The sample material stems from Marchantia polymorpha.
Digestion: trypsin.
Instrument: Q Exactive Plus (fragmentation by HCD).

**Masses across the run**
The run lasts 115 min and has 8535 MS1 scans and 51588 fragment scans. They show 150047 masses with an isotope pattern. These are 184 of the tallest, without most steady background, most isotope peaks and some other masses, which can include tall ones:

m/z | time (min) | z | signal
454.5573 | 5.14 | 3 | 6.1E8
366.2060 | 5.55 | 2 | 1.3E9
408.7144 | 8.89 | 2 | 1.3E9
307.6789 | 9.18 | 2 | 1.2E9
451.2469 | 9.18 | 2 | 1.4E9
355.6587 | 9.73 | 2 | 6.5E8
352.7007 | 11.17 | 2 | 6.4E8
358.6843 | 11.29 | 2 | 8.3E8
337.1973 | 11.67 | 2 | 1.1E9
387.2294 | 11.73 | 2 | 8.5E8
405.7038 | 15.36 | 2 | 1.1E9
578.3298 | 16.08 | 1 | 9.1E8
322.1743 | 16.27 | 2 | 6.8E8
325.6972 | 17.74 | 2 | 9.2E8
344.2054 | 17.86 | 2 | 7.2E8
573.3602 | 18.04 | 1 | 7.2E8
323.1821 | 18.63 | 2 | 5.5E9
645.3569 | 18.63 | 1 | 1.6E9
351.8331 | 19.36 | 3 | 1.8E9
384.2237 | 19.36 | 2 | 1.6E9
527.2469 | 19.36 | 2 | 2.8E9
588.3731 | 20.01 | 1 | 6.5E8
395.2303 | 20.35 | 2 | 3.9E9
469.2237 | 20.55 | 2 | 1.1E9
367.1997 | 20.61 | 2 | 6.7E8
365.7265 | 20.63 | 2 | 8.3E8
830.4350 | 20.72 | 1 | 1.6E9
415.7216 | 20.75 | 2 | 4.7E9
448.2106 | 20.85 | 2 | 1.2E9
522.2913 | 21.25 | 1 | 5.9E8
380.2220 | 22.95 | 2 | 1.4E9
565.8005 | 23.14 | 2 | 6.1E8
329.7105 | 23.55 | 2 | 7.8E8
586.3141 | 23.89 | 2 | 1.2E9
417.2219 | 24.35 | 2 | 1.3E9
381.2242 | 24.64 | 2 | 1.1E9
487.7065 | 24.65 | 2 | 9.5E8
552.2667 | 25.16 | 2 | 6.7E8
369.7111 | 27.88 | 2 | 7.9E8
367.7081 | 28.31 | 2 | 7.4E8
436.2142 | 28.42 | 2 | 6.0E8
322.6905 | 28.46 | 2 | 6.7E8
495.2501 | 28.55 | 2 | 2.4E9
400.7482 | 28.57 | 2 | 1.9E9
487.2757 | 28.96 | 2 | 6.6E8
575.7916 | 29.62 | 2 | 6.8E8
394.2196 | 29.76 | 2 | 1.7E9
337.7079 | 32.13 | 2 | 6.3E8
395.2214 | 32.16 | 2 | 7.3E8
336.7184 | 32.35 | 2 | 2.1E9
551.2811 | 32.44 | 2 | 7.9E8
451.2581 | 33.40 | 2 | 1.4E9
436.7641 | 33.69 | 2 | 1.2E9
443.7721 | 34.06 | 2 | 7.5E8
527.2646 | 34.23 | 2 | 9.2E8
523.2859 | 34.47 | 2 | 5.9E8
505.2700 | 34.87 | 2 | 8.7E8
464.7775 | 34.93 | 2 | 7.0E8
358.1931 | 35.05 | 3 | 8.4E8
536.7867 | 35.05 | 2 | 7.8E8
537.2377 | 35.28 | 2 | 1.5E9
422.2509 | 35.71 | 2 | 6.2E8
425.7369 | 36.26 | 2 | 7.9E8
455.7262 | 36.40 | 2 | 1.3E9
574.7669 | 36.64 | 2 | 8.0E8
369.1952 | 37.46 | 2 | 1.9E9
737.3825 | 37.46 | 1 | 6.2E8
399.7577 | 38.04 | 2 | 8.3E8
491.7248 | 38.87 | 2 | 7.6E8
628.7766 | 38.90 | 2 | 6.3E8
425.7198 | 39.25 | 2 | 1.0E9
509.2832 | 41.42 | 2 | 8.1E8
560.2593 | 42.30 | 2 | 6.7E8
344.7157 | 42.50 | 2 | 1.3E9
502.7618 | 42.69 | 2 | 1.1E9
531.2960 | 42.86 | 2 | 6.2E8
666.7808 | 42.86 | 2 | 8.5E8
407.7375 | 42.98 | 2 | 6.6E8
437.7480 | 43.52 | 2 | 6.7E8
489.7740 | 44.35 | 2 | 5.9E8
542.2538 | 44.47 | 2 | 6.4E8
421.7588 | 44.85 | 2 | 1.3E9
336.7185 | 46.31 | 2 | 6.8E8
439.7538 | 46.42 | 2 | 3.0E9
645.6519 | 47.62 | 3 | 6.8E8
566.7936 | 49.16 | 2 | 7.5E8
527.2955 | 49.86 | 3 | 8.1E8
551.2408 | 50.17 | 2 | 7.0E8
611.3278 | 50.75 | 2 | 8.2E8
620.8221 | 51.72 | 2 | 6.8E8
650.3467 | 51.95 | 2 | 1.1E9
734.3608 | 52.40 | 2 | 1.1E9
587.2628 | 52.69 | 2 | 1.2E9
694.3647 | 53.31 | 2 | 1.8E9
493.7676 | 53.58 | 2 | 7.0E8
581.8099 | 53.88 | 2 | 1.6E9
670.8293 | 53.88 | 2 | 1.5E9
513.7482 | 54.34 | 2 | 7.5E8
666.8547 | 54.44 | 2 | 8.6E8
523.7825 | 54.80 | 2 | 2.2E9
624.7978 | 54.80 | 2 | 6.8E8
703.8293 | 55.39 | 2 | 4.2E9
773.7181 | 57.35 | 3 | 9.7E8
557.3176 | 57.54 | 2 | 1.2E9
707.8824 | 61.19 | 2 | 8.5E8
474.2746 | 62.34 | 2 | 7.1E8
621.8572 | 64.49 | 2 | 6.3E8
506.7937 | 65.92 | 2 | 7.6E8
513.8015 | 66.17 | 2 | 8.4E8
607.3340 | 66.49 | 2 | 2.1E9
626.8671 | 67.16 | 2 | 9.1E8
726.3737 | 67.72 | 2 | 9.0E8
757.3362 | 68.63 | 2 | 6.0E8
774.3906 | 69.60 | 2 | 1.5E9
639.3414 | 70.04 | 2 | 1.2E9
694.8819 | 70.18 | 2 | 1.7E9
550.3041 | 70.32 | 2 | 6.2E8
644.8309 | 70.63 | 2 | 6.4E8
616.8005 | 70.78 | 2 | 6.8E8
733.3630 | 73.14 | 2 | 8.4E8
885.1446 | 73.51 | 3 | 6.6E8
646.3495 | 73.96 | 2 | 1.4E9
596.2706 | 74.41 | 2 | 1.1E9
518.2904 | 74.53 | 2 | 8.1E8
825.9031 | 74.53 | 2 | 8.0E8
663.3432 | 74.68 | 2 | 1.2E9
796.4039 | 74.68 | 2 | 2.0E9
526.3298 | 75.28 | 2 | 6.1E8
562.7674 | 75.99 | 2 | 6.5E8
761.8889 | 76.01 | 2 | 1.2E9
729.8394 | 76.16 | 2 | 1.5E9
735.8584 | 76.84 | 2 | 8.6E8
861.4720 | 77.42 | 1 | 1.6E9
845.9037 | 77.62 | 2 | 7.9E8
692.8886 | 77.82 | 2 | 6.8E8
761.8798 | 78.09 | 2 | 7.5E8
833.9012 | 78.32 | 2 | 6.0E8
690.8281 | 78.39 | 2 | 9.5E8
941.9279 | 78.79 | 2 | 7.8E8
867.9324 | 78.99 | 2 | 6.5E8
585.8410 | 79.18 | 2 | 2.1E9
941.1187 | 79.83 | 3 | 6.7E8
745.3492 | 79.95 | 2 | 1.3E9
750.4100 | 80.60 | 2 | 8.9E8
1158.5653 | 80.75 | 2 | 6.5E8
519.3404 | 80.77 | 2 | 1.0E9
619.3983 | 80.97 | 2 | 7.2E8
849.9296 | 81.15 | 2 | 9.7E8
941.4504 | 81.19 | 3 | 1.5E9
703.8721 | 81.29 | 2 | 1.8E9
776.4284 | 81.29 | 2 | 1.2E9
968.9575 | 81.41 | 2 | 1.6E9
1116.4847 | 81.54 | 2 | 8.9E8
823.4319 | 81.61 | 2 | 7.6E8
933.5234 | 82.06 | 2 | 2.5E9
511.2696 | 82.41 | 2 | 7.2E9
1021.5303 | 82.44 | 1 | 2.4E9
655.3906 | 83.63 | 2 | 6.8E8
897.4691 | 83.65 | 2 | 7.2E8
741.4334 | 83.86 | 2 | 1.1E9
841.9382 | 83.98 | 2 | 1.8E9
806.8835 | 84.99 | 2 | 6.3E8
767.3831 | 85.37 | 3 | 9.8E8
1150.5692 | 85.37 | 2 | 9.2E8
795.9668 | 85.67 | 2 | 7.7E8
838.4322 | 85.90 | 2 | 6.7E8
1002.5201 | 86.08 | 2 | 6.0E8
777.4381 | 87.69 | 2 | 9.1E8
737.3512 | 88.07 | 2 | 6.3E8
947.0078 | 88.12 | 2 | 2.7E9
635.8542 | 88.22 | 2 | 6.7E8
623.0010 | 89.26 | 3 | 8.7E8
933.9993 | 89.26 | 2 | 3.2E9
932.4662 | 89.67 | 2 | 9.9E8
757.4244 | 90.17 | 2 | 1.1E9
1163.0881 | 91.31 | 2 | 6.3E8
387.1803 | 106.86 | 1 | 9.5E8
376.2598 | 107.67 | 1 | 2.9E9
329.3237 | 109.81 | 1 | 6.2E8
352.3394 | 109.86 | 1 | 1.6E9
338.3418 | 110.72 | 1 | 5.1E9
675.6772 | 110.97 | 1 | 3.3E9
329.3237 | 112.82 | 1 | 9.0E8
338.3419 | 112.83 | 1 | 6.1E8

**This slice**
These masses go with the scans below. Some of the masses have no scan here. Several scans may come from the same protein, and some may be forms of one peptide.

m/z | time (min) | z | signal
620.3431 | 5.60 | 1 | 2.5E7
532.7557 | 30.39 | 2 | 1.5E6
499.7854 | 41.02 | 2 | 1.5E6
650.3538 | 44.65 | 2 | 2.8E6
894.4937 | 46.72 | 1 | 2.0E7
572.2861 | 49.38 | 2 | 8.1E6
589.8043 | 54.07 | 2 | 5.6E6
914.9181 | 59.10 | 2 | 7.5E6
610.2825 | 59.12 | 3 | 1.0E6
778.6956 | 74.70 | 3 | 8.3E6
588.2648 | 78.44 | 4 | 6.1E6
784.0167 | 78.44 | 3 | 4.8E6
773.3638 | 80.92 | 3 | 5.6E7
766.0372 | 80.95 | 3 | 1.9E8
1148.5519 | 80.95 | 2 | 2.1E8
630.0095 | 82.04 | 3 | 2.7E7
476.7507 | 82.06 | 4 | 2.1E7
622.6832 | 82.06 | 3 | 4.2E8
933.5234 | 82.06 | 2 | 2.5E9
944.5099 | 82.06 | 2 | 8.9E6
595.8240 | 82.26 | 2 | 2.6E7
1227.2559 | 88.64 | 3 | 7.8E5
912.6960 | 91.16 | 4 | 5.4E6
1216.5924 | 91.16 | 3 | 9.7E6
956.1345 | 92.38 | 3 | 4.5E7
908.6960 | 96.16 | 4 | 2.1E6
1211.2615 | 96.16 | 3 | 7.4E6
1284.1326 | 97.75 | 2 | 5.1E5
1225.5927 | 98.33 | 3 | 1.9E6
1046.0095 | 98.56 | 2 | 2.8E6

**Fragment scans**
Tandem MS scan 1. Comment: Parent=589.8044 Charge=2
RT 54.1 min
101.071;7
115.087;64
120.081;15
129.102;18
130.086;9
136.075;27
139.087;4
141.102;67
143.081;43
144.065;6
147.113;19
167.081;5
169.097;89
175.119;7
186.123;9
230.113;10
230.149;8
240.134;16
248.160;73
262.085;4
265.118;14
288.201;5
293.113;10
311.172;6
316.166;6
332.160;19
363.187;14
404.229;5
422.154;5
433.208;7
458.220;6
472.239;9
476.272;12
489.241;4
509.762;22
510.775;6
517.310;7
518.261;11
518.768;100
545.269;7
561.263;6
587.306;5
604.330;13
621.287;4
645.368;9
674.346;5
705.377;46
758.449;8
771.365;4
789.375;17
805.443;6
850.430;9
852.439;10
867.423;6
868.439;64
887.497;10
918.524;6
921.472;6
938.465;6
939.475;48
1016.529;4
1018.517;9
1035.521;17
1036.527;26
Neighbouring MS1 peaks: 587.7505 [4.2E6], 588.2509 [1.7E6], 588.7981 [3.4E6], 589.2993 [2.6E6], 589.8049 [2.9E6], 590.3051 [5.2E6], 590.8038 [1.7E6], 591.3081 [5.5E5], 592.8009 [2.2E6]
Hits: no peptide assigned

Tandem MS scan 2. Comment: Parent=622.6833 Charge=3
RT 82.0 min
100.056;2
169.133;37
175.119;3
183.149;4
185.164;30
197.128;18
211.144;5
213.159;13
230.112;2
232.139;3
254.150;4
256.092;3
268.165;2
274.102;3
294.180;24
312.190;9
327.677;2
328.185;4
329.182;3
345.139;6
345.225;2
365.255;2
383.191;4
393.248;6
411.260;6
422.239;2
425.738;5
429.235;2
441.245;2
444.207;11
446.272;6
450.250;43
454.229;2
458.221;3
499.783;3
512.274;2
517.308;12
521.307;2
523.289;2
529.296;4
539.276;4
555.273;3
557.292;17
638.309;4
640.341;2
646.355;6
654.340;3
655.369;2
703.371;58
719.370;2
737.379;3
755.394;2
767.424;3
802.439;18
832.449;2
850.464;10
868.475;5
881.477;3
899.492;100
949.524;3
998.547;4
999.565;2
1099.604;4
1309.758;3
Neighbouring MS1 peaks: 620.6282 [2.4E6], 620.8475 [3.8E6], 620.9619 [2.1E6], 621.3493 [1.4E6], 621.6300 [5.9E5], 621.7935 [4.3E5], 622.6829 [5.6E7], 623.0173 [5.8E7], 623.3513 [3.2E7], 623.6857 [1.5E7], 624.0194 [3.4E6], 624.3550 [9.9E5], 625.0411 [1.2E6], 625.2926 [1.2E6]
Hits:
  VIDTGAPLTVPVGEATLGR (prob. 0.99)
From: ATP synthase subunit beta, chloroplastic (atpB, P06284)
Assignments: 169.133 -> int VP-CO | 175.119 -> y1+ | 183.149 -> int PL-CO | 185.164 -> a2+ | 197.128 -> int VP | 211.144 -> int PL | 213.159 -> b2+ | 230.112 -> int TGA | 232.139 -> y2+ | 254.150 -> int PVG | 256.092 -> int DTG-H2O | 274.102 -> int DTG | 294.180 -> int PLT-H2O | 312.190 -> int PLT | 328.185 -> b3+ | 345.139 -> int DTGA | 345.225 -> y3+ | 383.191 -> int PVGE | 411.260 -> int PLTV | 429.235 -> b4+ | 441.245 -> y9-H2O++ | 446.272 -> y4+ | 450.250 -> y9++ | 454.229 -> int PVGEA | 499.783 -> y10++ | 517.308 -> y5+ | 529.296 -> a6+ | 539.276 -> b6-H2O+ | 555.273 -> int PVGEAT | 557.292 -> b6+ | 646.355 -> y6+ | 654.340 -> b7+ | 655.369 -> y13++ | 703.371 -> y7+ | 767.424 -> b8+ | 802.439 -> y8+ | 850.464 -> b9-H2O+ | 868.475 -> b9+ | 881.477 -> y9-H2O+ | 899.492 -> y9+ | 949.524 -> b10-H2O+ | 998.547 -> y10+ | 1099.604 -> y11+ | 1309.758 -> y13+

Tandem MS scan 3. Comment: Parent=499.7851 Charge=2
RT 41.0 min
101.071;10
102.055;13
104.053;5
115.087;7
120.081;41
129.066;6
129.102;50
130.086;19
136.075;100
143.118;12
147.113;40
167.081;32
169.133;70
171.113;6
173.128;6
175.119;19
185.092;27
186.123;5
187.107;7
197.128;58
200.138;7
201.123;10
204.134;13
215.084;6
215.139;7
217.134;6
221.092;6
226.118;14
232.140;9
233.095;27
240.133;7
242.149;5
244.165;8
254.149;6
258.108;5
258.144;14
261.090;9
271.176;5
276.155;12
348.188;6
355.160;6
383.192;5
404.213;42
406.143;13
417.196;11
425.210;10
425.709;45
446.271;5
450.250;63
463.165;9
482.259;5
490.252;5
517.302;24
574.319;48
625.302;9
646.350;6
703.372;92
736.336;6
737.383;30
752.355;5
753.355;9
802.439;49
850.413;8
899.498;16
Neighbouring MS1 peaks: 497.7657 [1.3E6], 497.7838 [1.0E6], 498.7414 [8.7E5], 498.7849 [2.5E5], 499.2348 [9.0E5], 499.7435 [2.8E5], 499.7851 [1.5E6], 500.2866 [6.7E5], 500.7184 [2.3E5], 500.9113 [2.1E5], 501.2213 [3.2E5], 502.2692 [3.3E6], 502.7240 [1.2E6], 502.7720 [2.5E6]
Against scan 2, the neutral mass is about 867.47 Da lighter. Recurring here: scan 2's y1+, y2+, y4+, y6+, y7+, y8+, y9+ and y9++.
Hits:
  VPVGEATLGR (prob. 0.99)
From: ATP synthase subunit beta, chloroplastic (atpB, P06284)
Assignments: 102.055 -> imm(E) | 169.133 -> a2+ | 175.119 -> y1+ | 197.128 -> b2+ | 232.140 -> y2+ | 254.149 -> int PVG | 258.108 -> int GEA | 383.192 -> int PVGE | 446.271 -> y4+ | 450.250 -> y9++ | 482.259 -> b5+ | 646.350 -> y6+ | 703.372 -> y7+ | 802.439 -> y8+ | 899.498 -> y9+

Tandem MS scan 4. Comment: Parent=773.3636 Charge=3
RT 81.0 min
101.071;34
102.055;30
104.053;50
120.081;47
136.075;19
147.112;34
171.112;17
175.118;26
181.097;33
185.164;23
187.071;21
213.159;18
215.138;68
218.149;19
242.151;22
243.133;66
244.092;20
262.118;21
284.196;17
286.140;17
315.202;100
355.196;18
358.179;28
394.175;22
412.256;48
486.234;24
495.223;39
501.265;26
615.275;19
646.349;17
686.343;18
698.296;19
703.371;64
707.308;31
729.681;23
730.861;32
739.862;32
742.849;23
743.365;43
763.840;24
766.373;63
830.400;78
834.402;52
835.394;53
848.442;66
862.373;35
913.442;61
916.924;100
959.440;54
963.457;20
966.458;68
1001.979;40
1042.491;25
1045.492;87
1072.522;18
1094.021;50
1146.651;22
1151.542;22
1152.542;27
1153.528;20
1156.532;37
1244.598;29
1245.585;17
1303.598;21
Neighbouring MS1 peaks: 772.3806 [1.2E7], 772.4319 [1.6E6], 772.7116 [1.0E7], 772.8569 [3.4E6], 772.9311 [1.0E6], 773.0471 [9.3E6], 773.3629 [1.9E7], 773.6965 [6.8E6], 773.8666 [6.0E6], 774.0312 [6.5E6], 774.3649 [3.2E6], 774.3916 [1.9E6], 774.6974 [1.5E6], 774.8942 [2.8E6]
Hits: none found

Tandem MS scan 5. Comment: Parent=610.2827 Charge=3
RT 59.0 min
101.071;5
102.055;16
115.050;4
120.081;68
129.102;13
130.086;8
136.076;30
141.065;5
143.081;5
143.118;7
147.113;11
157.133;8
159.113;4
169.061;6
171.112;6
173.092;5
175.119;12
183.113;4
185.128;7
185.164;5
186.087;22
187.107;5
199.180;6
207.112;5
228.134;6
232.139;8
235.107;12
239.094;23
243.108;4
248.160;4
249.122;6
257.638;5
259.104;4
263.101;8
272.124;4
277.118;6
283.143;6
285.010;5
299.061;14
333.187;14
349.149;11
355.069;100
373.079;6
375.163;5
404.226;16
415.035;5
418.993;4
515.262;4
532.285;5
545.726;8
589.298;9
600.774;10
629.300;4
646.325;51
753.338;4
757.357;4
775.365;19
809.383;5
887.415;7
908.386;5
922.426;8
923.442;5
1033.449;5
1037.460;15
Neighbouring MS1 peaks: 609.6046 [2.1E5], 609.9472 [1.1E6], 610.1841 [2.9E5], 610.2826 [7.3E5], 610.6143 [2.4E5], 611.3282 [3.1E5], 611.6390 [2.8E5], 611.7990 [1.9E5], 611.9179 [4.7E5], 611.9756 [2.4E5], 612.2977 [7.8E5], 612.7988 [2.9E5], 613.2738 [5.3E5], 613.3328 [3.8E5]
Hits:
  ANYASNGIDFEGGQATGR with an M+1 precursor (prob. 0.98)
From: GDSL esterase/lipase (MARPO_0012s0165, A0A2R6XJF0)
Assignments: 101.071 -> imm(Q) | 102.055 -> imm(E) | 115.050 -> int GG | 120.081 -> imm(F) | 136.076 -> imm(Y) | 143.118 -> int GI-CO | 169.061 -> b2-NH3+ | 171.112 -> int GI | 173.092 -> int AT | 175.119 -> y1+ | 186.087 -> b2+ | 207.112 -> int YA-CO | 232.139 -> y2+ | 235.107 -> int YA | 243.108 -> int GGQ | 249.122 -> int FE-CO | 257.638 -> y5-H2O++ | 259.104 -> int SNG | 263.101 -> int DF | 277.118 -> int FE | 333.187 -> y3+ | 349.149 -> b3+ | 404.226 -> y4+ | 515.262 -> y5-NH3+ | 532.285 -> y5+ | 589.298 -> y6+ | 629.300 -> y7-NH3+ | 646.325 -> y7+ | 757.357 -> y8-H2O+ | 775.365 -> y8+ | 922.426 -> y9+ | 1037.460 -> y10+

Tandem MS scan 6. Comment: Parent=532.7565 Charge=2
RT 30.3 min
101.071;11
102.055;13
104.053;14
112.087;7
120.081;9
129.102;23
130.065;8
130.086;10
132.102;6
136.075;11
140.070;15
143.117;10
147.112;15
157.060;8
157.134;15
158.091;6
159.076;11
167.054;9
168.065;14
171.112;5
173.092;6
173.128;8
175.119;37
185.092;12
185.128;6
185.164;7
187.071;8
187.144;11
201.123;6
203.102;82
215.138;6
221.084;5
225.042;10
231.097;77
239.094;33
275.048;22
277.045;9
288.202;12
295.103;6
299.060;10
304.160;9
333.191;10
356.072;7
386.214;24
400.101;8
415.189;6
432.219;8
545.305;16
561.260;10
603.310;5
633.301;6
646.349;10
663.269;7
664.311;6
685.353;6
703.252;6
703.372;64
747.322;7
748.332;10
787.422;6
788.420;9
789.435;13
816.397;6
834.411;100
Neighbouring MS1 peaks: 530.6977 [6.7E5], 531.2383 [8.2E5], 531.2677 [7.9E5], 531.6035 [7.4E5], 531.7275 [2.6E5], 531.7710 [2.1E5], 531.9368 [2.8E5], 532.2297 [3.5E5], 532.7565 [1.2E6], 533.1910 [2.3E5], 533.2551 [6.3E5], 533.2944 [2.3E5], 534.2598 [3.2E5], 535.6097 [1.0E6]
Hits:
  TEMGTLQER (prob. 0.99)
From: ATP synthase subunit beta, chloroplastic (atpB, P06284)
Assignments: 101.071 -> imm(Q) | 102.055 -> imm(E) | 104.053 -> imm(M) | 112.087 -> imm(R-NH3) | 158.091 -> y1-NH3+ | 159.076 -> int GT | 175.119 -> y1+ | 187.144 -> int TL-CO | 203.102 -> a2+ | 215.138 -> int TL | 231.097 -> b2+ | 304.160 -> y2+ | 415.189 -> y3-NH3+ | 432.219 -> y3+ | 545.305 -> y4+ | 646.349 -> y5+ | 703.372 -> y6+ | 816.397 -> y7-H2O+ | 834.411 -> y7+

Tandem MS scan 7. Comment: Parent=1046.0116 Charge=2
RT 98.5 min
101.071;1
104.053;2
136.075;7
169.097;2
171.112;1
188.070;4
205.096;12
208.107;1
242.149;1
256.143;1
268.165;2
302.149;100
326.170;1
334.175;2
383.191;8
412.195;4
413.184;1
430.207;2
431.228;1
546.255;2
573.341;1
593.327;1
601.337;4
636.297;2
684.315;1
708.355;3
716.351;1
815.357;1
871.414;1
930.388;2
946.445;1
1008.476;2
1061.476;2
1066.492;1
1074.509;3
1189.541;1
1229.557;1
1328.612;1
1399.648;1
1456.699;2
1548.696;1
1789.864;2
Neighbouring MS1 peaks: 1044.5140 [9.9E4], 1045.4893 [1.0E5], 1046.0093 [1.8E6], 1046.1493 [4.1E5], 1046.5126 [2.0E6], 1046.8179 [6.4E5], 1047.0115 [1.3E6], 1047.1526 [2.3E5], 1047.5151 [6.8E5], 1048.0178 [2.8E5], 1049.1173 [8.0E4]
Hits:
  GIYPAVDPLDSTSTMLQPW (prob. 0.99)
From: ATP synthase subunit beta, chloroplastic (atpB, P06284)
Assignments: 101.071 -> imm(Q) | 104.053 -> imm(M) | 136.075 -> imm(Y) | 169.097 -> int PA | 171.112 -> b2+ | 205.096 -> y1+ | 242.149 -> int LQ | 268.165 -> int PAV | 302.149 -> y2+ | 326.170 -> int DPL | 334.175 -> b3+ | 383.191 -> int PAVD | 412.195 -> y3-H2O+ | 413.184 -> y3-NH3+ | 430.207 -> y3+ | 431.228 -> b4+ | 573.341 -> a6+ | 593.327 -> int PAVDPL | 601.337 -> b6+ | 1789.864 -> b17+

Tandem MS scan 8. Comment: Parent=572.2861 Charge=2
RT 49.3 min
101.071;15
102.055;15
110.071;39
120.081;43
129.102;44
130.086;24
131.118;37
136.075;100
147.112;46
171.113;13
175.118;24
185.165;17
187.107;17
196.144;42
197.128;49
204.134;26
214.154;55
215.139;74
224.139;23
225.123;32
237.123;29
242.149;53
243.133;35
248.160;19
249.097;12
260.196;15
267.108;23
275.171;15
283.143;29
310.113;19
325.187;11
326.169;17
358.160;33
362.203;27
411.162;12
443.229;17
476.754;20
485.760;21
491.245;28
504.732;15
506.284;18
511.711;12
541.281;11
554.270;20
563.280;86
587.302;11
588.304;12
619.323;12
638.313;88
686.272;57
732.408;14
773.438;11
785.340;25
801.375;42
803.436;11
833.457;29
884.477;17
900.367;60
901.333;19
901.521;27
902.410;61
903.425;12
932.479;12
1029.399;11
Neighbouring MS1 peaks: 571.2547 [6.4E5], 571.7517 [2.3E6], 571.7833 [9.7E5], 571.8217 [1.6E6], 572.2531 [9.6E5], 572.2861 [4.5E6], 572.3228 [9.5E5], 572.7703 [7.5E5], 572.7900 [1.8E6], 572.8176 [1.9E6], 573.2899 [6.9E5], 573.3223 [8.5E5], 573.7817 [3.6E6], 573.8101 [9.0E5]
Hits:
  QLTYFENTK (prob. 0.99)
From: GDSL esterase/lipase (MARPO_0012s0165, A0A2R6XJF0)
Assignments: 101.071 -> a1+ | 102.055 -> imm(E) | 120.081 -> imm(F) | 129.102 -> y1-H2O+ | 130.086 -> y1-NH3+ | 136.075 -> imm(Y) | 147.112 -> y1+ | 197.128 -> int LT-H2O | 214.154 -> a2+ | 215.139 -> int LT | 224.139 -> b2-H2O+ | 225.123 -> b2-NH3+ | 237.123 -> y4-H2O++ | 242.149 -> b2+ | 248.160 -> y2+ | 325.187 -> b3-H2O+ | 326.169 -> b3-NH3+ | 362.203 -> y3+ | 491.245 -> y4+ | 563.280 -> prec-H2O++ | 638.313 -> y5+ | 801.375 -> y6+

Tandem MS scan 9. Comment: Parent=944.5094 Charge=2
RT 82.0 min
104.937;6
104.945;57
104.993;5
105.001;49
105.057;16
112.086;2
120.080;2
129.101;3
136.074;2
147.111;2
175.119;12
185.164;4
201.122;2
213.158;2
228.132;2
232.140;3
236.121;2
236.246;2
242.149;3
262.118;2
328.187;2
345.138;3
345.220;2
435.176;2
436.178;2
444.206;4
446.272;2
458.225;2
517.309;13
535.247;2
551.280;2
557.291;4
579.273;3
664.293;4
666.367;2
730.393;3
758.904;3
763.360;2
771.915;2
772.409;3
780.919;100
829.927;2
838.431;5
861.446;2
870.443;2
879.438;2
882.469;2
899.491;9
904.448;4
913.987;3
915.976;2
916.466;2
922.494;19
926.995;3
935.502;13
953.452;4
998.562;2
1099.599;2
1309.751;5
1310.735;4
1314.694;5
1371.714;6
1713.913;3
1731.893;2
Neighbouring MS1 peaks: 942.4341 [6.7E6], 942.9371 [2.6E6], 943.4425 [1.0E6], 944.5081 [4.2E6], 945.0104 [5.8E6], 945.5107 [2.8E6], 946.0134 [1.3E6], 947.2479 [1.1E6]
Hits: unidentified

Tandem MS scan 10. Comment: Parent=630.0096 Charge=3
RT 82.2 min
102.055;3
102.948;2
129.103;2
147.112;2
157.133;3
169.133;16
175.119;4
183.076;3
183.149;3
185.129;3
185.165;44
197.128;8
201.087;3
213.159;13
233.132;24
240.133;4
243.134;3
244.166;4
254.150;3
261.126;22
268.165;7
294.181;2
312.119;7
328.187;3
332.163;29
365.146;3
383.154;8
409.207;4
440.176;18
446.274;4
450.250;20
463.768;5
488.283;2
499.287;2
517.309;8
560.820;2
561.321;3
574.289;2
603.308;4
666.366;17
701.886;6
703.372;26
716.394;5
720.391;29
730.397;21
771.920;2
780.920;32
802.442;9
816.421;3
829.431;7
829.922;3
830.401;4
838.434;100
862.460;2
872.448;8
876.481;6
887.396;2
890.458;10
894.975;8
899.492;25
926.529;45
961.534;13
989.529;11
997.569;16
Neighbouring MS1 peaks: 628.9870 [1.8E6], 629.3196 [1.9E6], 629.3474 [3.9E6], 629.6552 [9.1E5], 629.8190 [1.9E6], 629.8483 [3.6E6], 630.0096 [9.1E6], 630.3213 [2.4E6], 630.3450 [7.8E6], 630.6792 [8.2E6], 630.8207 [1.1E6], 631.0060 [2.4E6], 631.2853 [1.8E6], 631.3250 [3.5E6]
Hits: not identified

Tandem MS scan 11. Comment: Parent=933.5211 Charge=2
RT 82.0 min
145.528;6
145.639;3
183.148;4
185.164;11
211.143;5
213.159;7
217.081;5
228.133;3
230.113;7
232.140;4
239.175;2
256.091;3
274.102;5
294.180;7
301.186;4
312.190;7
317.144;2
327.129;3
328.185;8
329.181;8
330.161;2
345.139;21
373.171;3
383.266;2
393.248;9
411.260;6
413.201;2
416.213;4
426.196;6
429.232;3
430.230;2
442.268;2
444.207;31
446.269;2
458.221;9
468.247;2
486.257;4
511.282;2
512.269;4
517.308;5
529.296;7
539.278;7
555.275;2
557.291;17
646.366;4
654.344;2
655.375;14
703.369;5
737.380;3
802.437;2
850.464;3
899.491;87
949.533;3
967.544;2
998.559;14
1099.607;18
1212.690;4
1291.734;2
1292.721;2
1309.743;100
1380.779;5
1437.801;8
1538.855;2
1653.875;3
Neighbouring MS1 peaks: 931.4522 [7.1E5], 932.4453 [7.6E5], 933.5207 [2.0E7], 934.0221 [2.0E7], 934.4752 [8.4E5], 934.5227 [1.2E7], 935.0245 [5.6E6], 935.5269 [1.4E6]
Same neutral mass as scan 2, in a different charge state and at about the same time. Recurring here: that scan's y5+, y7+, y8+, y9+, y10+, y11+, y13+ and y13++.
Hits:
  VIDTGAPLTVPVGEATLGR (prob. 0.99)
From: ATP synthase subunit beta, chloroplastic (atpB, P06284)
Assignments: 183.148 -> int PL-CO | 185.164 -> a2+ | 211.143 -> int PL | 213.159 -> b2+ | 217.081 -> int DT | 230.113 -> int TGA | 232.140 -> y2+ | 256.091 -> int DTG-H2O | 274.102 -> int DTG | 294.180 -> int PLT-H2O | 312.190 -> int PLT | 328.185 -> b3+ | 345.139 -> int DTGA | 411.260 -> int PLTV | 429.232 -> b4+ | 446.269 -> y4+ | 468.247 -> b5-H2O+ | 486.257 -> b5+ | 517.308 -> y5+ | 529.296 -> a6+ | 539.278 -> b6-H2O+ | 555.275 -> int PVGEAT | 557.291 -> b6+ | 646.366 -> y13-H2O++ | 654.344 -> b7+ | 655.375 -> y13++ | 703.369 -> y7+ | 802.437 -> y8+ | 850.464 -> b9-H2O+ | 899.491 -> y9+ | 949.533 -> b10-H2O+ | 967.544 -> b10+ | 998.559 -> y10+ | 1099.607 -> y11+ | 1212.690 -> y12+ | 1291.734 -> y13-H2O+ | 1292.721 -> y13-NH3+ | 1309.743 -> y13+ | 1380.779 -> y14+ | 1437.801 -> y15+ | 1538.855 -> y16+ | 1653.875 -> y17+

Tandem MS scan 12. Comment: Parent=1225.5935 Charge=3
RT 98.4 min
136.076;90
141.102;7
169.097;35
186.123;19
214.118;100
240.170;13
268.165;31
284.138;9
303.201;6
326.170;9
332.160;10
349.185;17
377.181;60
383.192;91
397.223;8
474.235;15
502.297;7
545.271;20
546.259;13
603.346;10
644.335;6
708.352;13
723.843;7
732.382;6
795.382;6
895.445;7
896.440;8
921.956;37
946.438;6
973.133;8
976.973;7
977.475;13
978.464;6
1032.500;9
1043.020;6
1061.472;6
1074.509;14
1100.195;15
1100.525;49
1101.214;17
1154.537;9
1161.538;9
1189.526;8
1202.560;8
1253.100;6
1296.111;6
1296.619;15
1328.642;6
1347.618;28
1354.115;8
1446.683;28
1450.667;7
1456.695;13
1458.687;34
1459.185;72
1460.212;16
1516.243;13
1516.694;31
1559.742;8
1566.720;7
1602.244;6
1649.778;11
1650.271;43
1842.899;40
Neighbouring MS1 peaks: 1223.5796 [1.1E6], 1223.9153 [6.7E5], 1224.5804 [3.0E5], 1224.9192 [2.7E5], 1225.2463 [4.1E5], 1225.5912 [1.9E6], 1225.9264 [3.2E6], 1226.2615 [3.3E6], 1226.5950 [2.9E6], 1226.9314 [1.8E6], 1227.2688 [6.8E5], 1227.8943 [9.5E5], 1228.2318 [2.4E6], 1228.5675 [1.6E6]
Hits:
  [Carbamyl]-GIYPAVDPLDSTSTMLQPWIVGEEHYETAQGVK (prob. 0.90)
From: ATP synthase subunit beta, chloroplastic (atpB, P06284)
Assignments: 136.076 -> imm(Y) | 141.102 -> int PA-CO | 169.097 -> int PA | 186.123 -> a2+ | 214.118 -> b2+ | 268.165 -> int PAV | 284.138 -> int PW | 303.201 -> y3+ | 326.170 -> int DPL | 332.160 -> int YPA | 349.185 -> a3+ | 377.181 -> b3+ | 383.192 -> int PAVD | 397.223 -> int PWI | 474.235 -> b4+ | 502.297 -> y5+ | 545.271 -> b5+ | 603.346 -> y6+ | 644.335 -> b6+ | 723.843 -> y13++ | 732.382 -> y7+ | 895.445 -> y8+ | 921.956 -> y16++ | 976.973 -> y17-H2O++ | 977.475 -> y17-NH3++ | 1032.500 -> y9+ | 1100.195 -> y30+++ | 1100.525 -> y30+++ isotope | 1161.538 -> y10+ | 1296.111 -> y23++ | 1296.619 -> y23++ isotope | 1347.618 -> y12+ | 1446.683 -> y13+ | 1458.687 -> y26++ | 1459.185 -> y26++ isotope | 1516.243 -> y27++ | 1559.742 -> y14+ | 1649.778 -> y30++ | 1842.899 -> y16+

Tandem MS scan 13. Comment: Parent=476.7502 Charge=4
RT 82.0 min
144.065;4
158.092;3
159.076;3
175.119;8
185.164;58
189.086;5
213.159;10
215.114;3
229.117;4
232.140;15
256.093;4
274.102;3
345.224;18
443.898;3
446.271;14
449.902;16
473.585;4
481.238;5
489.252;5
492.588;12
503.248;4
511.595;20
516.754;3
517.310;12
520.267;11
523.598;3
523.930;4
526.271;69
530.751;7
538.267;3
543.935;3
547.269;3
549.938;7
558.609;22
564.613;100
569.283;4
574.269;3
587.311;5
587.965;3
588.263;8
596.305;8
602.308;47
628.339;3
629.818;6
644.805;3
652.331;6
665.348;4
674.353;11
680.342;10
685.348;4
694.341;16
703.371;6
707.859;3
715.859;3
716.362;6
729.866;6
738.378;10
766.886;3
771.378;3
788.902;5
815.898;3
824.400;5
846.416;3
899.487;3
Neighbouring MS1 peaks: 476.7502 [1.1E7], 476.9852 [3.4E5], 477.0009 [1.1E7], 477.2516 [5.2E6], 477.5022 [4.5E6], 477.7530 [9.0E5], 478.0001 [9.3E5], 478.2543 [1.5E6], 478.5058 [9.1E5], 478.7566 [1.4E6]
Hits: unassigned

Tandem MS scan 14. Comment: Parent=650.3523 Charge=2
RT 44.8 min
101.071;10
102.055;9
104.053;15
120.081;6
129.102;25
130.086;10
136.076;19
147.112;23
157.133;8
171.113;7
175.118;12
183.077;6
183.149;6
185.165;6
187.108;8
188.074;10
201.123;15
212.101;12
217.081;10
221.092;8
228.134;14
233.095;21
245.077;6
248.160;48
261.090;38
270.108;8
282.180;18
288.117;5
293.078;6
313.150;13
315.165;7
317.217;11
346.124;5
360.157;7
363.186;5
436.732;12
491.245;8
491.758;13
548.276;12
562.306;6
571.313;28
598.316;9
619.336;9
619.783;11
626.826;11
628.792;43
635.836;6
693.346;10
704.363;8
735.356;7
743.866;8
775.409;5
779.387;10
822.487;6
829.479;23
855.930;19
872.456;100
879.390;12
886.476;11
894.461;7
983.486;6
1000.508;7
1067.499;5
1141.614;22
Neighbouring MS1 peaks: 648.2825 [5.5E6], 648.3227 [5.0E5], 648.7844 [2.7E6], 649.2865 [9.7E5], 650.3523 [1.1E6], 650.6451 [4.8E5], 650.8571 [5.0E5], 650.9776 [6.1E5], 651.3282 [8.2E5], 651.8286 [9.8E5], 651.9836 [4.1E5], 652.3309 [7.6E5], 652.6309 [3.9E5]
Hits:
  LSVQPAGVTGTGGR (prob. 0.90)
From: Pre-mRNA-splicing factor 38 (MARPO_0017s0020, A0A2R6XFL4)
Assignments: 101.071 -> imm(Q) | 175.118 -> y1+ | 201.123 -> b2+ | 228.134 -> int AGV | 282.180 -> b3-H2O+ | 315.165 -> int SVQ | 436.732 -> y10++ | 491.758 -> y11-H2O++ | 548.276 -> y6+ | 704.363 -> y8+ | 775.409 -> y9+ | 872.456 -> y10+ | 983.486 -> y11-NH3+ | 1000.508 -> y11+

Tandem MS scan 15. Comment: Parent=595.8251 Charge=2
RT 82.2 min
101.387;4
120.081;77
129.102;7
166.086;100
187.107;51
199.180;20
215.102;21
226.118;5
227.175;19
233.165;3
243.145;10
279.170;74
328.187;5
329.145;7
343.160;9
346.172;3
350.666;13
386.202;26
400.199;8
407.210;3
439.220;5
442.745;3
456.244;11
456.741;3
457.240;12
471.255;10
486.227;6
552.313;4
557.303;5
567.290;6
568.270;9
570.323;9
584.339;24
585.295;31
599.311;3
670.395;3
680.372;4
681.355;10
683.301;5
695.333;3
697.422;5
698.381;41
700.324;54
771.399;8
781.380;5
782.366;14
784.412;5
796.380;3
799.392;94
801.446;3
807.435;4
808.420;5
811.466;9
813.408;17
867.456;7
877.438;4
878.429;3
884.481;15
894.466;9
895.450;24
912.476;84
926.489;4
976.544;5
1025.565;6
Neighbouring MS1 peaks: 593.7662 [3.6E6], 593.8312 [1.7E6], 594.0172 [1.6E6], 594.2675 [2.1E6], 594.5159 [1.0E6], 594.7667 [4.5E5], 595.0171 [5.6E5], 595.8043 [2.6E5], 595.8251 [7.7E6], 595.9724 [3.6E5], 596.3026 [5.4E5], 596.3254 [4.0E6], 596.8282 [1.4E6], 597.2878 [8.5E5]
Hits:
  DVNKQDVLLF (prob. 0.99)
From: ATP synthase subunit beta, chloroplastic (atpB, P06284)
Assignments: 120.081 -> imm(F) | 166.086 -> y1+ | 187.107 -> a2+ | 199.180 -> int LL-CO | 215.102 -> b2+ | 227.175 -> int LL | 243.145 -> int NK | 279.170 -> y2+ | 328.187 -> int DVL | 329.145 -> b3+ | 343.160 -> int QDV | 350.666 -> b6++ | 400.199 -> b7++ | 456.244 -> int QDVL | 456.741 -> b8++ | 457.240 -> b4+ | 471.255 -> int KQDV | 486.227 -> int NKQD | 557.303 -> a5+ | 567.290 -> b5-H2O+ | 568.270 -> b5-NH3+ | 585.295 -> b5+ | 683.301 -> b6-NH3+ | 700.324 -> b6+ | 771.399 -> a7+ | 781.380 -> b7-H2O+ | 782.366 -> b7-NH3+ | 799.392 -> b7+ | 884.481 -> a8+ | 894.466 -> b8-H2O+ | 895.450 -> b8-NH3+ | 912.476 -> b8+ | 976.544 -> y8+ | 1025.565 -> b9+

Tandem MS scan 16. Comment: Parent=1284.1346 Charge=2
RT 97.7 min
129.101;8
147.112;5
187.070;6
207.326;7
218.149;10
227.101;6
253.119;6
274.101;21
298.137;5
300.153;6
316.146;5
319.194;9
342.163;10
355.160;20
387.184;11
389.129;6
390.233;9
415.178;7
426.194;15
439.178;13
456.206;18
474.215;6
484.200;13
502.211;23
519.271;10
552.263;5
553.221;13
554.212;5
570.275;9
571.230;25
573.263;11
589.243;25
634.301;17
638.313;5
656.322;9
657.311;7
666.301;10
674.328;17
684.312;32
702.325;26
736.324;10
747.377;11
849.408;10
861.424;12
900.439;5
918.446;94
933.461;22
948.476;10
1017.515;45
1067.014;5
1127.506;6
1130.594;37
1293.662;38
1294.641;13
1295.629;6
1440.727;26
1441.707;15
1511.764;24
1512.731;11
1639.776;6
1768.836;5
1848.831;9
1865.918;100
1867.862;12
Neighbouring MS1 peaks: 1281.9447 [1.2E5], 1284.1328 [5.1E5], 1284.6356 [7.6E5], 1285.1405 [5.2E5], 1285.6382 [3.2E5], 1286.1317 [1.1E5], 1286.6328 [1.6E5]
Hits:
  SGELDSLPEQAFYLVGNIDEATAK (prob. 0.99)
From: ATP synthase subunit beta, chloroplastic (atpB, P06284)
Assignments: 129.101 -> y1-H2O+ | 147.112 -> y1+ | 187.070 -> int GE | 218.149 -> y2+ | 227.101 -> int PE | 274.101 -> b3+ | 298.137 -> int LDS-H2O | 300.153 -> int GEL | 316.146 -> int LDS | 319.194 -> y3+ | 355.160 -> int PEQ | 387.184 -> b4+ | 390.233 -> y4+ | 415.178 -> int GELD | 426.194 -> int PEQA | 474.215 -> a5+ | 484.200 -> b5-H2O+ | 502.211 -> b5+ | 519.271 -> y5+ | 571.230 -> b6-H2O+ | 573.263 -> int PEQAF | 589.243 -> b6+ | 634.301 -> y6+ | 674.328 -> a7+ | 684.312 -> b7-H2O+ | 702.325 -> b7+ | 736.324 -> int PEQAFY | 747.377 -> y7+ | 861.424 -> y8+ | 900.439 -> y9-H2O+ | 918.446 -> y9+ | 933.461 -> y17++ | 1017.515 -> y10+ | 1127.506 -> b11+ | 1130.594 -> y11+ | 1293.662 -> y12+ | 1440.727 -> y13+ | 1511.764 -> y14+ | 1865.918 -> y17+

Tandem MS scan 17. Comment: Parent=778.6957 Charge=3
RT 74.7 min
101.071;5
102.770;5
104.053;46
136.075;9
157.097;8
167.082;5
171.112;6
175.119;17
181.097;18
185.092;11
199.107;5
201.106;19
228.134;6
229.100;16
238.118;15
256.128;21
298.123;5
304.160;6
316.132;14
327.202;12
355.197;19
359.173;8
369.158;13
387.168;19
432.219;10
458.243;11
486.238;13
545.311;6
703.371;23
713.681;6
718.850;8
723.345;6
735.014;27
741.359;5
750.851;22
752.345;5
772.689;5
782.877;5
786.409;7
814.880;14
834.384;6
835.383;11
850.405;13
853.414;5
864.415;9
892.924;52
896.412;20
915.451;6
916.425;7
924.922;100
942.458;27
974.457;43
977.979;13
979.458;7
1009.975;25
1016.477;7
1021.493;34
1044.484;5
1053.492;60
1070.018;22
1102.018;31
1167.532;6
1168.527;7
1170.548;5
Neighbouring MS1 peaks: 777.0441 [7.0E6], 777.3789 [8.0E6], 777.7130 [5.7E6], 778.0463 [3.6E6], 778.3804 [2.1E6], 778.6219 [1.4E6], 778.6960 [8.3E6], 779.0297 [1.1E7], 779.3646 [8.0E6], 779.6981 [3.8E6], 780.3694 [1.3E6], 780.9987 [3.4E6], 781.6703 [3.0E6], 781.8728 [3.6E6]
Hits: unassigned

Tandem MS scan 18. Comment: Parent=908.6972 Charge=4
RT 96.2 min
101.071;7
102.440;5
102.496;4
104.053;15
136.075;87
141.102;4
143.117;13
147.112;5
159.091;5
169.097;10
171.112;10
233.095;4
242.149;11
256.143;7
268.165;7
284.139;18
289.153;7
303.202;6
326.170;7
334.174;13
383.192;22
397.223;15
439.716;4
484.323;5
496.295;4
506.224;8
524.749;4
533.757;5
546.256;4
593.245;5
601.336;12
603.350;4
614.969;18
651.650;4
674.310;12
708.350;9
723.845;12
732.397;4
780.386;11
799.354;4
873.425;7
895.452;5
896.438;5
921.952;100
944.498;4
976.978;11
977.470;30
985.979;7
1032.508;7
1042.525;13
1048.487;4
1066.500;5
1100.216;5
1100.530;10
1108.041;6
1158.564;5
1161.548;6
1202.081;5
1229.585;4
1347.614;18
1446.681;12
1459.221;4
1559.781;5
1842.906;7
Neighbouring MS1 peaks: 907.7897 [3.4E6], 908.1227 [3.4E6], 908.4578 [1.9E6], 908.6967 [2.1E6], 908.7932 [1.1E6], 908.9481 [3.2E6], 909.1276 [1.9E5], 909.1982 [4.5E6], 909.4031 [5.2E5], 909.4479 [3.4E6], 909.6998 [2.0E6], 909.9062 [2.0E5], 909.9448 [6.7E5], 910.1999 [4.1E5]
Compared with scan 12, the neutral mass is about 43.00 Da lighter. Recurring here: scan 12's y8+, y9+, y10+, y12+, y13+, y13++, y16+ and y16++. Moved by the same mass: scan 12's b3+ to 334.174, b6+ to 601.336.
Hits:
  GIYPAVDPLDSTSTMLQPWIVGEEHYETAQGVK (prob. 0.99)
From: ATP synthase subunit beta, chloroplastic (atpB, P06284)
Assignments: 101.071 -> imm(Q) | 104.053 -> imm(M) | 136.075 -> imm(Y) | 141.102 -> int PA-CO | 143.117 -> a2+ | 147.112 -> y1+ | 159.091 -> imm(W) | 169.097 -> int PA | 171.112 -> b2+ | 233.095 -> int TM | 242.149 -> int LQ | 256.143 -> int PW-CO | 268.165 -> int PAV | 284.139 -> int PW | 303.202 -> y3+ | 326.170 -> int DPL | 334.174 -> b3+ | 383.192 -> int PAVD | 397.223 -> int PWI | 439.716 -> y8-NH3++ | 601.336 -> b6+ | 603.350 -> y6+ | 614.969 -> y16+++ | 674.310 -> y12++ | 723.845 -> y13++ | 780.386 -> y14++ | 873.425 -> y15++ | 895.452 -> y8+ | 921.952 -> y16++ | 976.978 -> y17-H2O++ | 977.470 -> y17-NH3++ | 985.979 -> y17++ | 1032.508 -> y9+ | 1042.525 -> y18++ | 1108.041 -> y19++ | 1158.564 -> y20++ | 1161.548 -> y10+ | 1202.081 -> y21++ | 1347.614 -> y12+ | 1446.681 -> y13+ | 1559.781 -> y14+ | 1842.906 -> y16+

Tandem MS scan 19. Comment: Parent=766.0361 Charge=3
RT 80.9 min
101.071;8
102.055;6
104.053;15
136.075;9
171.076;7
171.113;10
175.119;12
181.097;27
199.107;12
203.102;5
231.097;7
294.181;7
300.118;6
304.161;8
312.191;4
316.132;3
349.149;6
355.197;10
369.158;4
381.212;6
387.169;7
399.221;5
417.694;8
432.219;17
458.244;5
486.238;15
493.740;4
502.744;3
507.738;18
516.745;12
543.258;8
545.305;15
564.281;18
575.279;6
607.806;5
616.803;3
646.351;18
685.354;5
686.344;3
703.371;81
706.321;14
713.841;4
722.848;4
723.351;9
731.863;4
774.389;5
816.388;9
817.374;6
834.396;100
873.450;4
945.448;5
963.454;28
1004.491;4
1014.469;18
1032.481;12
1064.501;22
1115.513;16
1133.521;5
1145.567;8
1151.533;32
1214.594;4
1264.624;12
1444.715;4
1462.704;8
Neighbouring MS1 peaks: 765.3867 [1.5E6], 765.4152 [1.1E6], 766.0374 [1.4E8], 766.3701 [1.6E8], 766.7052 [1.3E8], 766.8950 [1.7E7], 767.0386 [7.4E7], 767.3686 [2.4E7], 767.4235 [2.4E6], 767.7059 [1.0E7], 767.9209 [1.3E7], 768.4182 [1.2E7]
Relative to scan 6, this peptide measures about 1231.59 Da heavier. The peaks in common include scan 6's y1+, y2+, y3+, y4+, y5+ and y6+.
Hits:
  MPSAVGYQPTLSTEMGTLQER (prob. 0.99)
From: ATP synthase subunit beta, chloroplastic (atpB, P06284)
Assignments: 101.071 -> imm(Q) | 102.055 -> imm(E) | 104.053 -> imm(M) | 136.075 -> imm(Y) | 171.113 -> int AV | 175.119 -> y1+ | 181.097 -> int PT-H2O | 199.107 -> int PT | 203.102 -> int TE-CO | 231.097 -> int TE | 294.181 -> int PTL-H2O | 304.161 -> y2+ | 312.191 -> int PTL | 316.132 -> b3+ | 349.149 -> int GYQ | 355.197 -> int PSAV | 369.158 -> b4-H2O+ | 387.169 -> b4+ | 399.221 -> int PTLS | 432.219 -> y3+ | 458.244 -> a5+ | 486.238 -> b5+ | 543.258 -> b6+ | 545.305 -> y4+ | 575.279 -> int PSAVGY | 646.351 -> y5+ | 686.344 -> y6-NH3+ | 703.371 -> y6+ | 706.321 -> b7+ | 723.351 -> y13-NH3++ | 731.863 -> y13++ | 945.448 -> y8-H2O+ | 963.454 -> y8+ | 1004.491 -> a10+ | 1014.469 -> b10-H2O+ | 1032.481 -> b10+ | 1064.501 -> y9+ | 1133.521 -> y10-H2O+ | 1145.567 -> b11+ | 1151.533 -> y10+ | 1214.594 -> b12-H2O+ | 1264.624 -> y11+ | 1444.715 -> y13-H2O+

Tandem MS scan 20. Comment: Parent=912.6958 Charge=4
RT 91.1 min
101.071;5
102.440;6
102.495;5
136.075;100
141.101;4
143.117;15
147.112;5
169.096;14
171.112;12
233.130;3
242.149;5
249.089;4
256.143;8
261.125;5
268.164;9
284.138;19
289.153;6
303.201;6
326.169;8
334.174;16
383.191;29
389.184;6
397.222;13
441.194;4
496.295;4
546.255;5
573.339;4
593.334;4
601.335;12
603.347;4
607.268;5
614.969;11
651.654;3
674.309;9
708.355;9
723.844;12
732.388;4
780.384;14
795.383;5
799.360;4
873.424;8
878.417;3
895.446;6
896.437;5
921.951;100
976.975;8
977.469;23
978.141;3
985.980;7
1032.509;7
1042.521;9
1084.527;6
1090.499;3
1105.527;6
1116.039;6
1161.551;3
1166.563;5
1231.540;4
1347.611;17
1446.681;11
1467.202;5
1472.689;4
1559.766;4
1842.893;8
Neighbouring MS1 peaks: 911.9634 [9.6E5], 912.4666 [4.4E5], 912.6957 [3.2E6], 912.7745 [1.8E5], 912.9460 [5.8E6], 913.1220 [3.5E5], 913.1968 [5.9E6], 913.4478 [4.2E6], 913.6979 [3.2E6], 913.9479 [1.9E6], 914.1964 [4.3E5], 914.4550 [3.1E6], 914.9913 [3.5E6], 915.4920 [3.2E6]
Relative to scan 18, the neutral mass is about 15.99 Da heavier. Shared peaks include scan 18's y14+, y14++, y15++, y16+, y16++, y16+++, y17++ and y18++. Moved by the same mass, divided by the ion's charge: scan 18's y19++ to 1116.039, y20++ to 1166.563.
Hits:
  GIYPAVDPLDSTSTM[Oxidation]LQPWIVGEEHYETAQGVK (prob. 0.99)
From: ATP synthase subunit beta, chloroplastic (atpB, P06284)
Assignments: 101.071 -> imm(Q) | 136.075 -> imm(Y) | 141.101 -> int PA-CO | 143.117 -> a2+ | 147.112 -> y1+ | 169.096 -> int PA | 171.112 -> b2+ | 242.149 -> int LQ | 249.089 -> int TM[Oxidation] | 256.143 -> int PW-CO | 261.125 -> int YP | 268.164 -> int PAV | 284.138 -> int PW | 303.201 -> y3+ | 326.169 -> int DPL | 334.174 -> b3+ | 383.191 -> int PAVD | 389.184 -> int M[Oxidation]LQ | 397.222 -> int PWI | 441.194 -> int DPLD | 573.339 -> a6+ | 601.335 -> b6+ | 603.347 -> y6+ | 614.969 -> y16+++ | 674.309 -> y12++ | 723.844 -> y13++ | 732.388 -> y7+ | 780.384 -> y14++ | 873.424 -> y15++ | 878.417 -> y8-NH3+ | 895.446 -> y8+ | 921.951 -> y16++ | 976.975 -> y17-H2O++ | 977.469 -> y17-NH3++ | 978.141 -> y26+++ | 985.980 -> y17++ | 1032.509 -> y9+ | 1042.521 -> y18++ | 1105.527 -> y30+++ | 1116.039 -> y19++ | 1161.551 -> y10+ | 1166.563 -> y20++ | 1347.611 -> y12+ | 1446.681 -> y13+ | 1559.766 -> y14+ | 1842.893 -> y16+

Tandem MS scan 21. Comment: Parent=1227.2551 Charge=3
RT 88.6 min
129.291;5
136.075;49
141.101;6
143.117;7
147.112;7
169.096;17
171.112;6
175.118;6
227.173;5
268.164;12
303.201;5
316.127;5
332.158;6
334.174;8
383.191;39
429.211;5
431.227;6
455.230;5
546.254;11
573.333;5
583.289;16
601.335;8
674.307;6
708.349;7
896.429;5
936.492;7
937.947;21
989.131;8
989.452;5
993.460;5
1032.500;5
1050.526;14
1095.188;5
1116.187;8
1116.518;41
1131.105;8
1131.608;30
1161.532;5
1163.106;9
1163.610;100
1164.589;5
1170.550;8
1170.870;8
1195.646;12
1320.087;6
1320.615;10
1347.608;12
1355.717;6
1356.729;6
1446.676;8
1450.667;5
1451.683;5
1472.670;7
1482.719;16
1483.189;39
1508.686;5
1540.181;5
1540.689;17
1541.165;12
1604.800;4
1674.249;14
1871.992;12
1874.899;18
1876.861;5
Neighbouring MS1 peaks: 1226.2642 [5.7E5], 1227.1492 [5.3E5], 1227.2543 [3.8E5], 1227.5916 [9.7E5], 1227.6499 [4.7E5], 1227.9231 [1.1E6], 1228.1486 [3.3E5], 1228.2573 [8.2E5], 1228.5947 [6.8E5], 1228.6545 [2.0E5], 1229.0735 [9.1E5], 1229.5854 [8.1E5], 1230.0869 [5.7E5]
Hits:
  GIYPAVDPLDSTSTM[Oxidation]LQPW[Dioxidation]IVGEEHYETAQGVK (prob. 0.35)
From: ATP synthase subunit beta, chloroplastic (atpB, P06284), if the peptide is right
Assignments: 136.075 -> imm(Y) | 143.117 -> a2+ | 147.112 -> y1+ | 171.112 -> b2+ | 268.164 -> int PAV | 303.201 -> y3+ | 332.158 -> int YPA | 334.174 -> b3+ | 383.191 -> int PAVD | 429.211 -> int PW[Dioxidation]I | 431.227 -> b4+ | 573.333 -> a6+ | 601.335 -> b6+ | 674.307 -> y12++ | 937.947 -> y16++ | 993.460 -> y17-NH3++ | 1032.500 -> y9+ | 1116.187 -> y30+++ | 1161.532 -> y10+ | 1170.550 -> y31+++ | 1347.608 -> y12+ | 1446.676 -> y13+ | 1874.899 -> y16+

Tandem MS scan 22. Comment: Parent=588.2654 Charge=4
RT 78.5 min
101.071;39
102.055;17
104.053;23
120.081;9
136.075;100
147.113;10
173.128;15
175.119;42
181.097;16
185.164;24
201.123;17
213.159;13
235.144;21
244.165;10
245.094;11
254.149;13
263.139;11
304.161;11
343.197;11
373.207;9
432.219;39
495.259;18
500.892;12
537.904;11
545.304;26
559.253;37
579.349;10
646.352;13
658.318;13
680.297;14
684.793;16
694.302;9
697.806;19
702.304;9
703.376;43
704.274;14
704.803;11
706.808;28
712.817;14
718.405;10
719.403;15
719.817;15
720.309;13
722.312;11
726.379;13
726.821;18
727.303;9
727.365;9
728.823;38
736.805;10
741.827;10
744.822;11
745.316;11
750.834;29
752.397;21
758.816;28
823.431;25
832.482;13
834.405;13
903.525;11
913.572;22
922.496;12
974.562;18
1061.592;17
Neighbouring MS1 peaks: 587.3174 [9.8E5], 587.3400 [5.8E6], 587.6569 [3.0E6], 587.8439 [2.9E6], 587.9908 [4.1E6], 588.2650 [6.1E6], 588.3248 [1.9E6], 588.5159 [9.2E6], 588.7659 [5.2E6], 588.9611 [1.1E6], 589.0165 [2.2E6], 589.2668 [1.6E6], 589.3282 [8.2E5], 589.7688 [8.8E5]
Against scan 19, this peptide measures about 53.95 Da heavier. The peaks in common include that scan's y1+, y2+, y3+, y4+, y5+ and y6+.
Hits:
  M[Oxidation]PSAVGYQPTLSTEMGTLQER and a calcium ion in place of two protons (+37.947 Da), position not fixed by the fragments (prob. 0.85)
From: ATP synthase subunit beta, chloroplastic (atpB, P06284)
Assignments: 101.071 -> imm(Q) | 102.055 -> imm(E) | 104.053 -> imm(M) | 136.075 -> imm(Y) | 175.119 -> y1+ | 181.097 -> b2-CH4SO+ | 245.094 -> b2+ | 304.161 -> y2+ | 343.197 -> int TLQ | 432.219 -> y3+ | 545.304 -> y4+ | 559.253 -> b6+ | 646.352 -> y5+ | 658.318 -> b7-CH4SO+ | 702.304 -> y12++ | 703.376 -> y6+ | 722.312 -> b7+ | 741.827 -> y13-H2O++ | 750.834 -> y13++ | 834.405 -> y7+

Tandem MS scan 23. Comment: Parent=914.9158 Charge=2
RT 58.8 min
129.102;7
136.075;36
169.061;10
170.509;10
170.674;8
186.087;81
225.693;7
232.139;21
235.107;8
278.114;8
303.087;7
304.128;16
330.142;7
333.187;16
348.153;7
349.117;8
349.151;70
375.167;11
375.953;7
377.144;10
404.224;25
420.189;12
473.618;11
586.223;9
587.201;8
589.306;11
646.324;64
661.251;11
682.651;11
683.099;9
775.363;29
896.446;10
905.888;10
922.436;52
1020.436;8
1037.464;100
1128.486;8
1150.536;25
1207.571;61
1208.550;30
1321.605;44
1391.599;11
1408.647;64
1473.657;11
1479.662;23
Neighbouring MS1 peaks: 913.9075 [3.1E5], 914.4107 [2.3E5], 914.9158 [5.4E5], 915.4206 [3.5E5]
Hits:
  ANYASNGIDFEGGQATGR with an M+1 precursor (prob. 0.99)
From: GDSL esterase/lipase (MARPO_0012s0165, A0A2R6XJF0)
Assignments: 136.075 -> imm(Y) | 169.061 -> b2-NH3+ | 186.087 -> b2+ | 232.139 -> y2+ | 235.107 -> int YA | 278.114 -> int NY | 330.142 -> int ASNG | 333.187 -> y3+ | 349.151 -> b3+ | 404.224 -> y4+ | 420.189 -> b4+ | 589.306 -> y6+ | 646.324 -> y7+ | 661.251 -> b7-NH3+ | 775.363 -> y8+ | 905.888 -> prec-NH3++ | 922.436 -> y9+ | 1020.436 -> y10-NH3+ | 1037.464 -> y10+ | 1150.536 -> y11+ | 1207.571 -> y12+ | 1321.605 -> y13+ | 1391.599 -> y14-NH3+ | 1408.647 -> y14+ | 1479.662 -> y15+

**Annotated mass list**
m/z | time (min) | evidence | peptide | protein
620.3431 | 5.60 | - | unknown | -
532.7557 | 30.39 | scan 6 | TEMGTLQER | atpB
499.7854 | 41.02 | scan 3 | VPVGEATLGR | atpB
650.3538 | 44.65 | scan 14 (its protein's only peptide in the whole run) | LSVQPAGVTGTGGR | Pre-mRNA-splicing factor 38 (A0A2R6XFL4) (rests on one peptide)
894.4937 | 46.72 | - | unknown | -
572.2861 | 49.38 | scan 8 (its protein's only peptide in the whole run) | QLTYFENTK | GDSL esterase/lipase (A0A2R6XJF0) (rests on one peptide)
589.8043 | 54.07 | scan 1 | unknown | -
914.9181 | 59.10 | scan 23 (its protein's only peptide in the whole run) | ANYASNGIDFEGGQATGR with an M+1 precursor | GDSL esterase/lipase (A0A2R6XJF0) (rests on one peptide)
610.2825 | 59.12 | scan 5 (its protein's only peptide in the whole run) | ANYASNGIDFEGGQATGR with an M+1 precursor | GDSL esterase/lipase (A0A2R6XJF0) (rests on one peptide)
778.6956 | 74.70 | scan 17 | unknown | -
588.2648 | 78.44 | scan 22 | M[Oxidation]PSAVGYQPTLSTEMGTLQER, carrying a calcium ion in place of two protons (+37.947 Da) at an undetermined site | atpB
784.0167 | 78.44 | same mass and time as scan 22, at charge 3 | M[Oxidation]PSAVGYQPTLSTEMGTLQER and a calcium ion in place of two protons (+37.947 Da), position not fixed by the fragments | atpB
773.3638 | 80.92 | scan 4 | unknown | -
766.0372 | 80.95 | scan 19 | MPSAVGYQPTLSTEMGTLQER | atpB
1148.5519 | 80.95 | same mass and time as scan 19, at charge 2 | MPSAVGYQPTLSTEMGTLQER | atpB
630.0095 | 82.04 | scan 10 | unknown | -
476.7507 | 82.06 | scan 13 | unknown | -
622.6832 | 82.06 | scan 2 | VIDTGAPLTVPVGEATLGR | atpB
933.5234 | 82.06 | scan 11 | VIDTGAPLTVPVGEATLGR | atpB
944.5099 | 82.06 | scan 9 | unknown | -
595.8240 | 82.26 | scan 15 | DVNKQDVLLF | atpB
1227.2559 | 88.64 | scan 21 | GIYPAVDPLDSTSTM[Oxidation]LQPW[Dioxidation]IVGEEHYETAQGVK (only a guess) | atpB, if the peptide is right
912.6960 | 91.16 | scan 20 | GIYPAVDPLDSTSTM[Oxidation]LQPWIVGEEHYETAQGVK | atpB
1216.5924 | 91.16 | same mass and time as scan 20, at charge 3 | GIYPAVDPLDSTSTM[Oxidation]LQPWIVGEEHYETAQGVK | atpB
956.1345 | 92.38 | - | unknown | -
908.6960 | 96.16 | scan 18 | GIYPAVDPLDSTSTMLQPWIVGEEHYETAQGVK | atpB
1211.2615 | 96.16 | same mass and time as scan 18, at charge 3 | GIYPAVDPLDSTSTMLQPWIVGEEHYETAQGVK | atpB
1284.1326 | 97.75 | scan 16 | SGELDSLPEQAFYLVGNIDEATAK | atpB
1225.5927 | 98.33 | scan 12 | [Carbamyl]-GIYPAVDPLDSTSTMLQPWIVGEEHYETAQGVK | atpB
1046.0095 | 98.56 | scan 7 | GIYPAVDPLDSTSTMLQPW | atpB

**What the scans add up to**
- Scans 2, 3, 6, 7, 11, 12, 15, 16, 18, 19, 20 and 22: 8 peptides of ATP synthase subunit beta, chloroplastic (atpB, P06284). These scans cover residues 89-107, 260-269, 290-310, 358-390 and 461-484 of its 492 residues. Scan 21 may belong here too.
- Scans 5, 8 and 23: 2 peptides of GDSL esterase/lipase (MARPO_0012s0165, A0A2R6XJF0). These scans cover residues 65-82 and 145-153 of its 374 residues.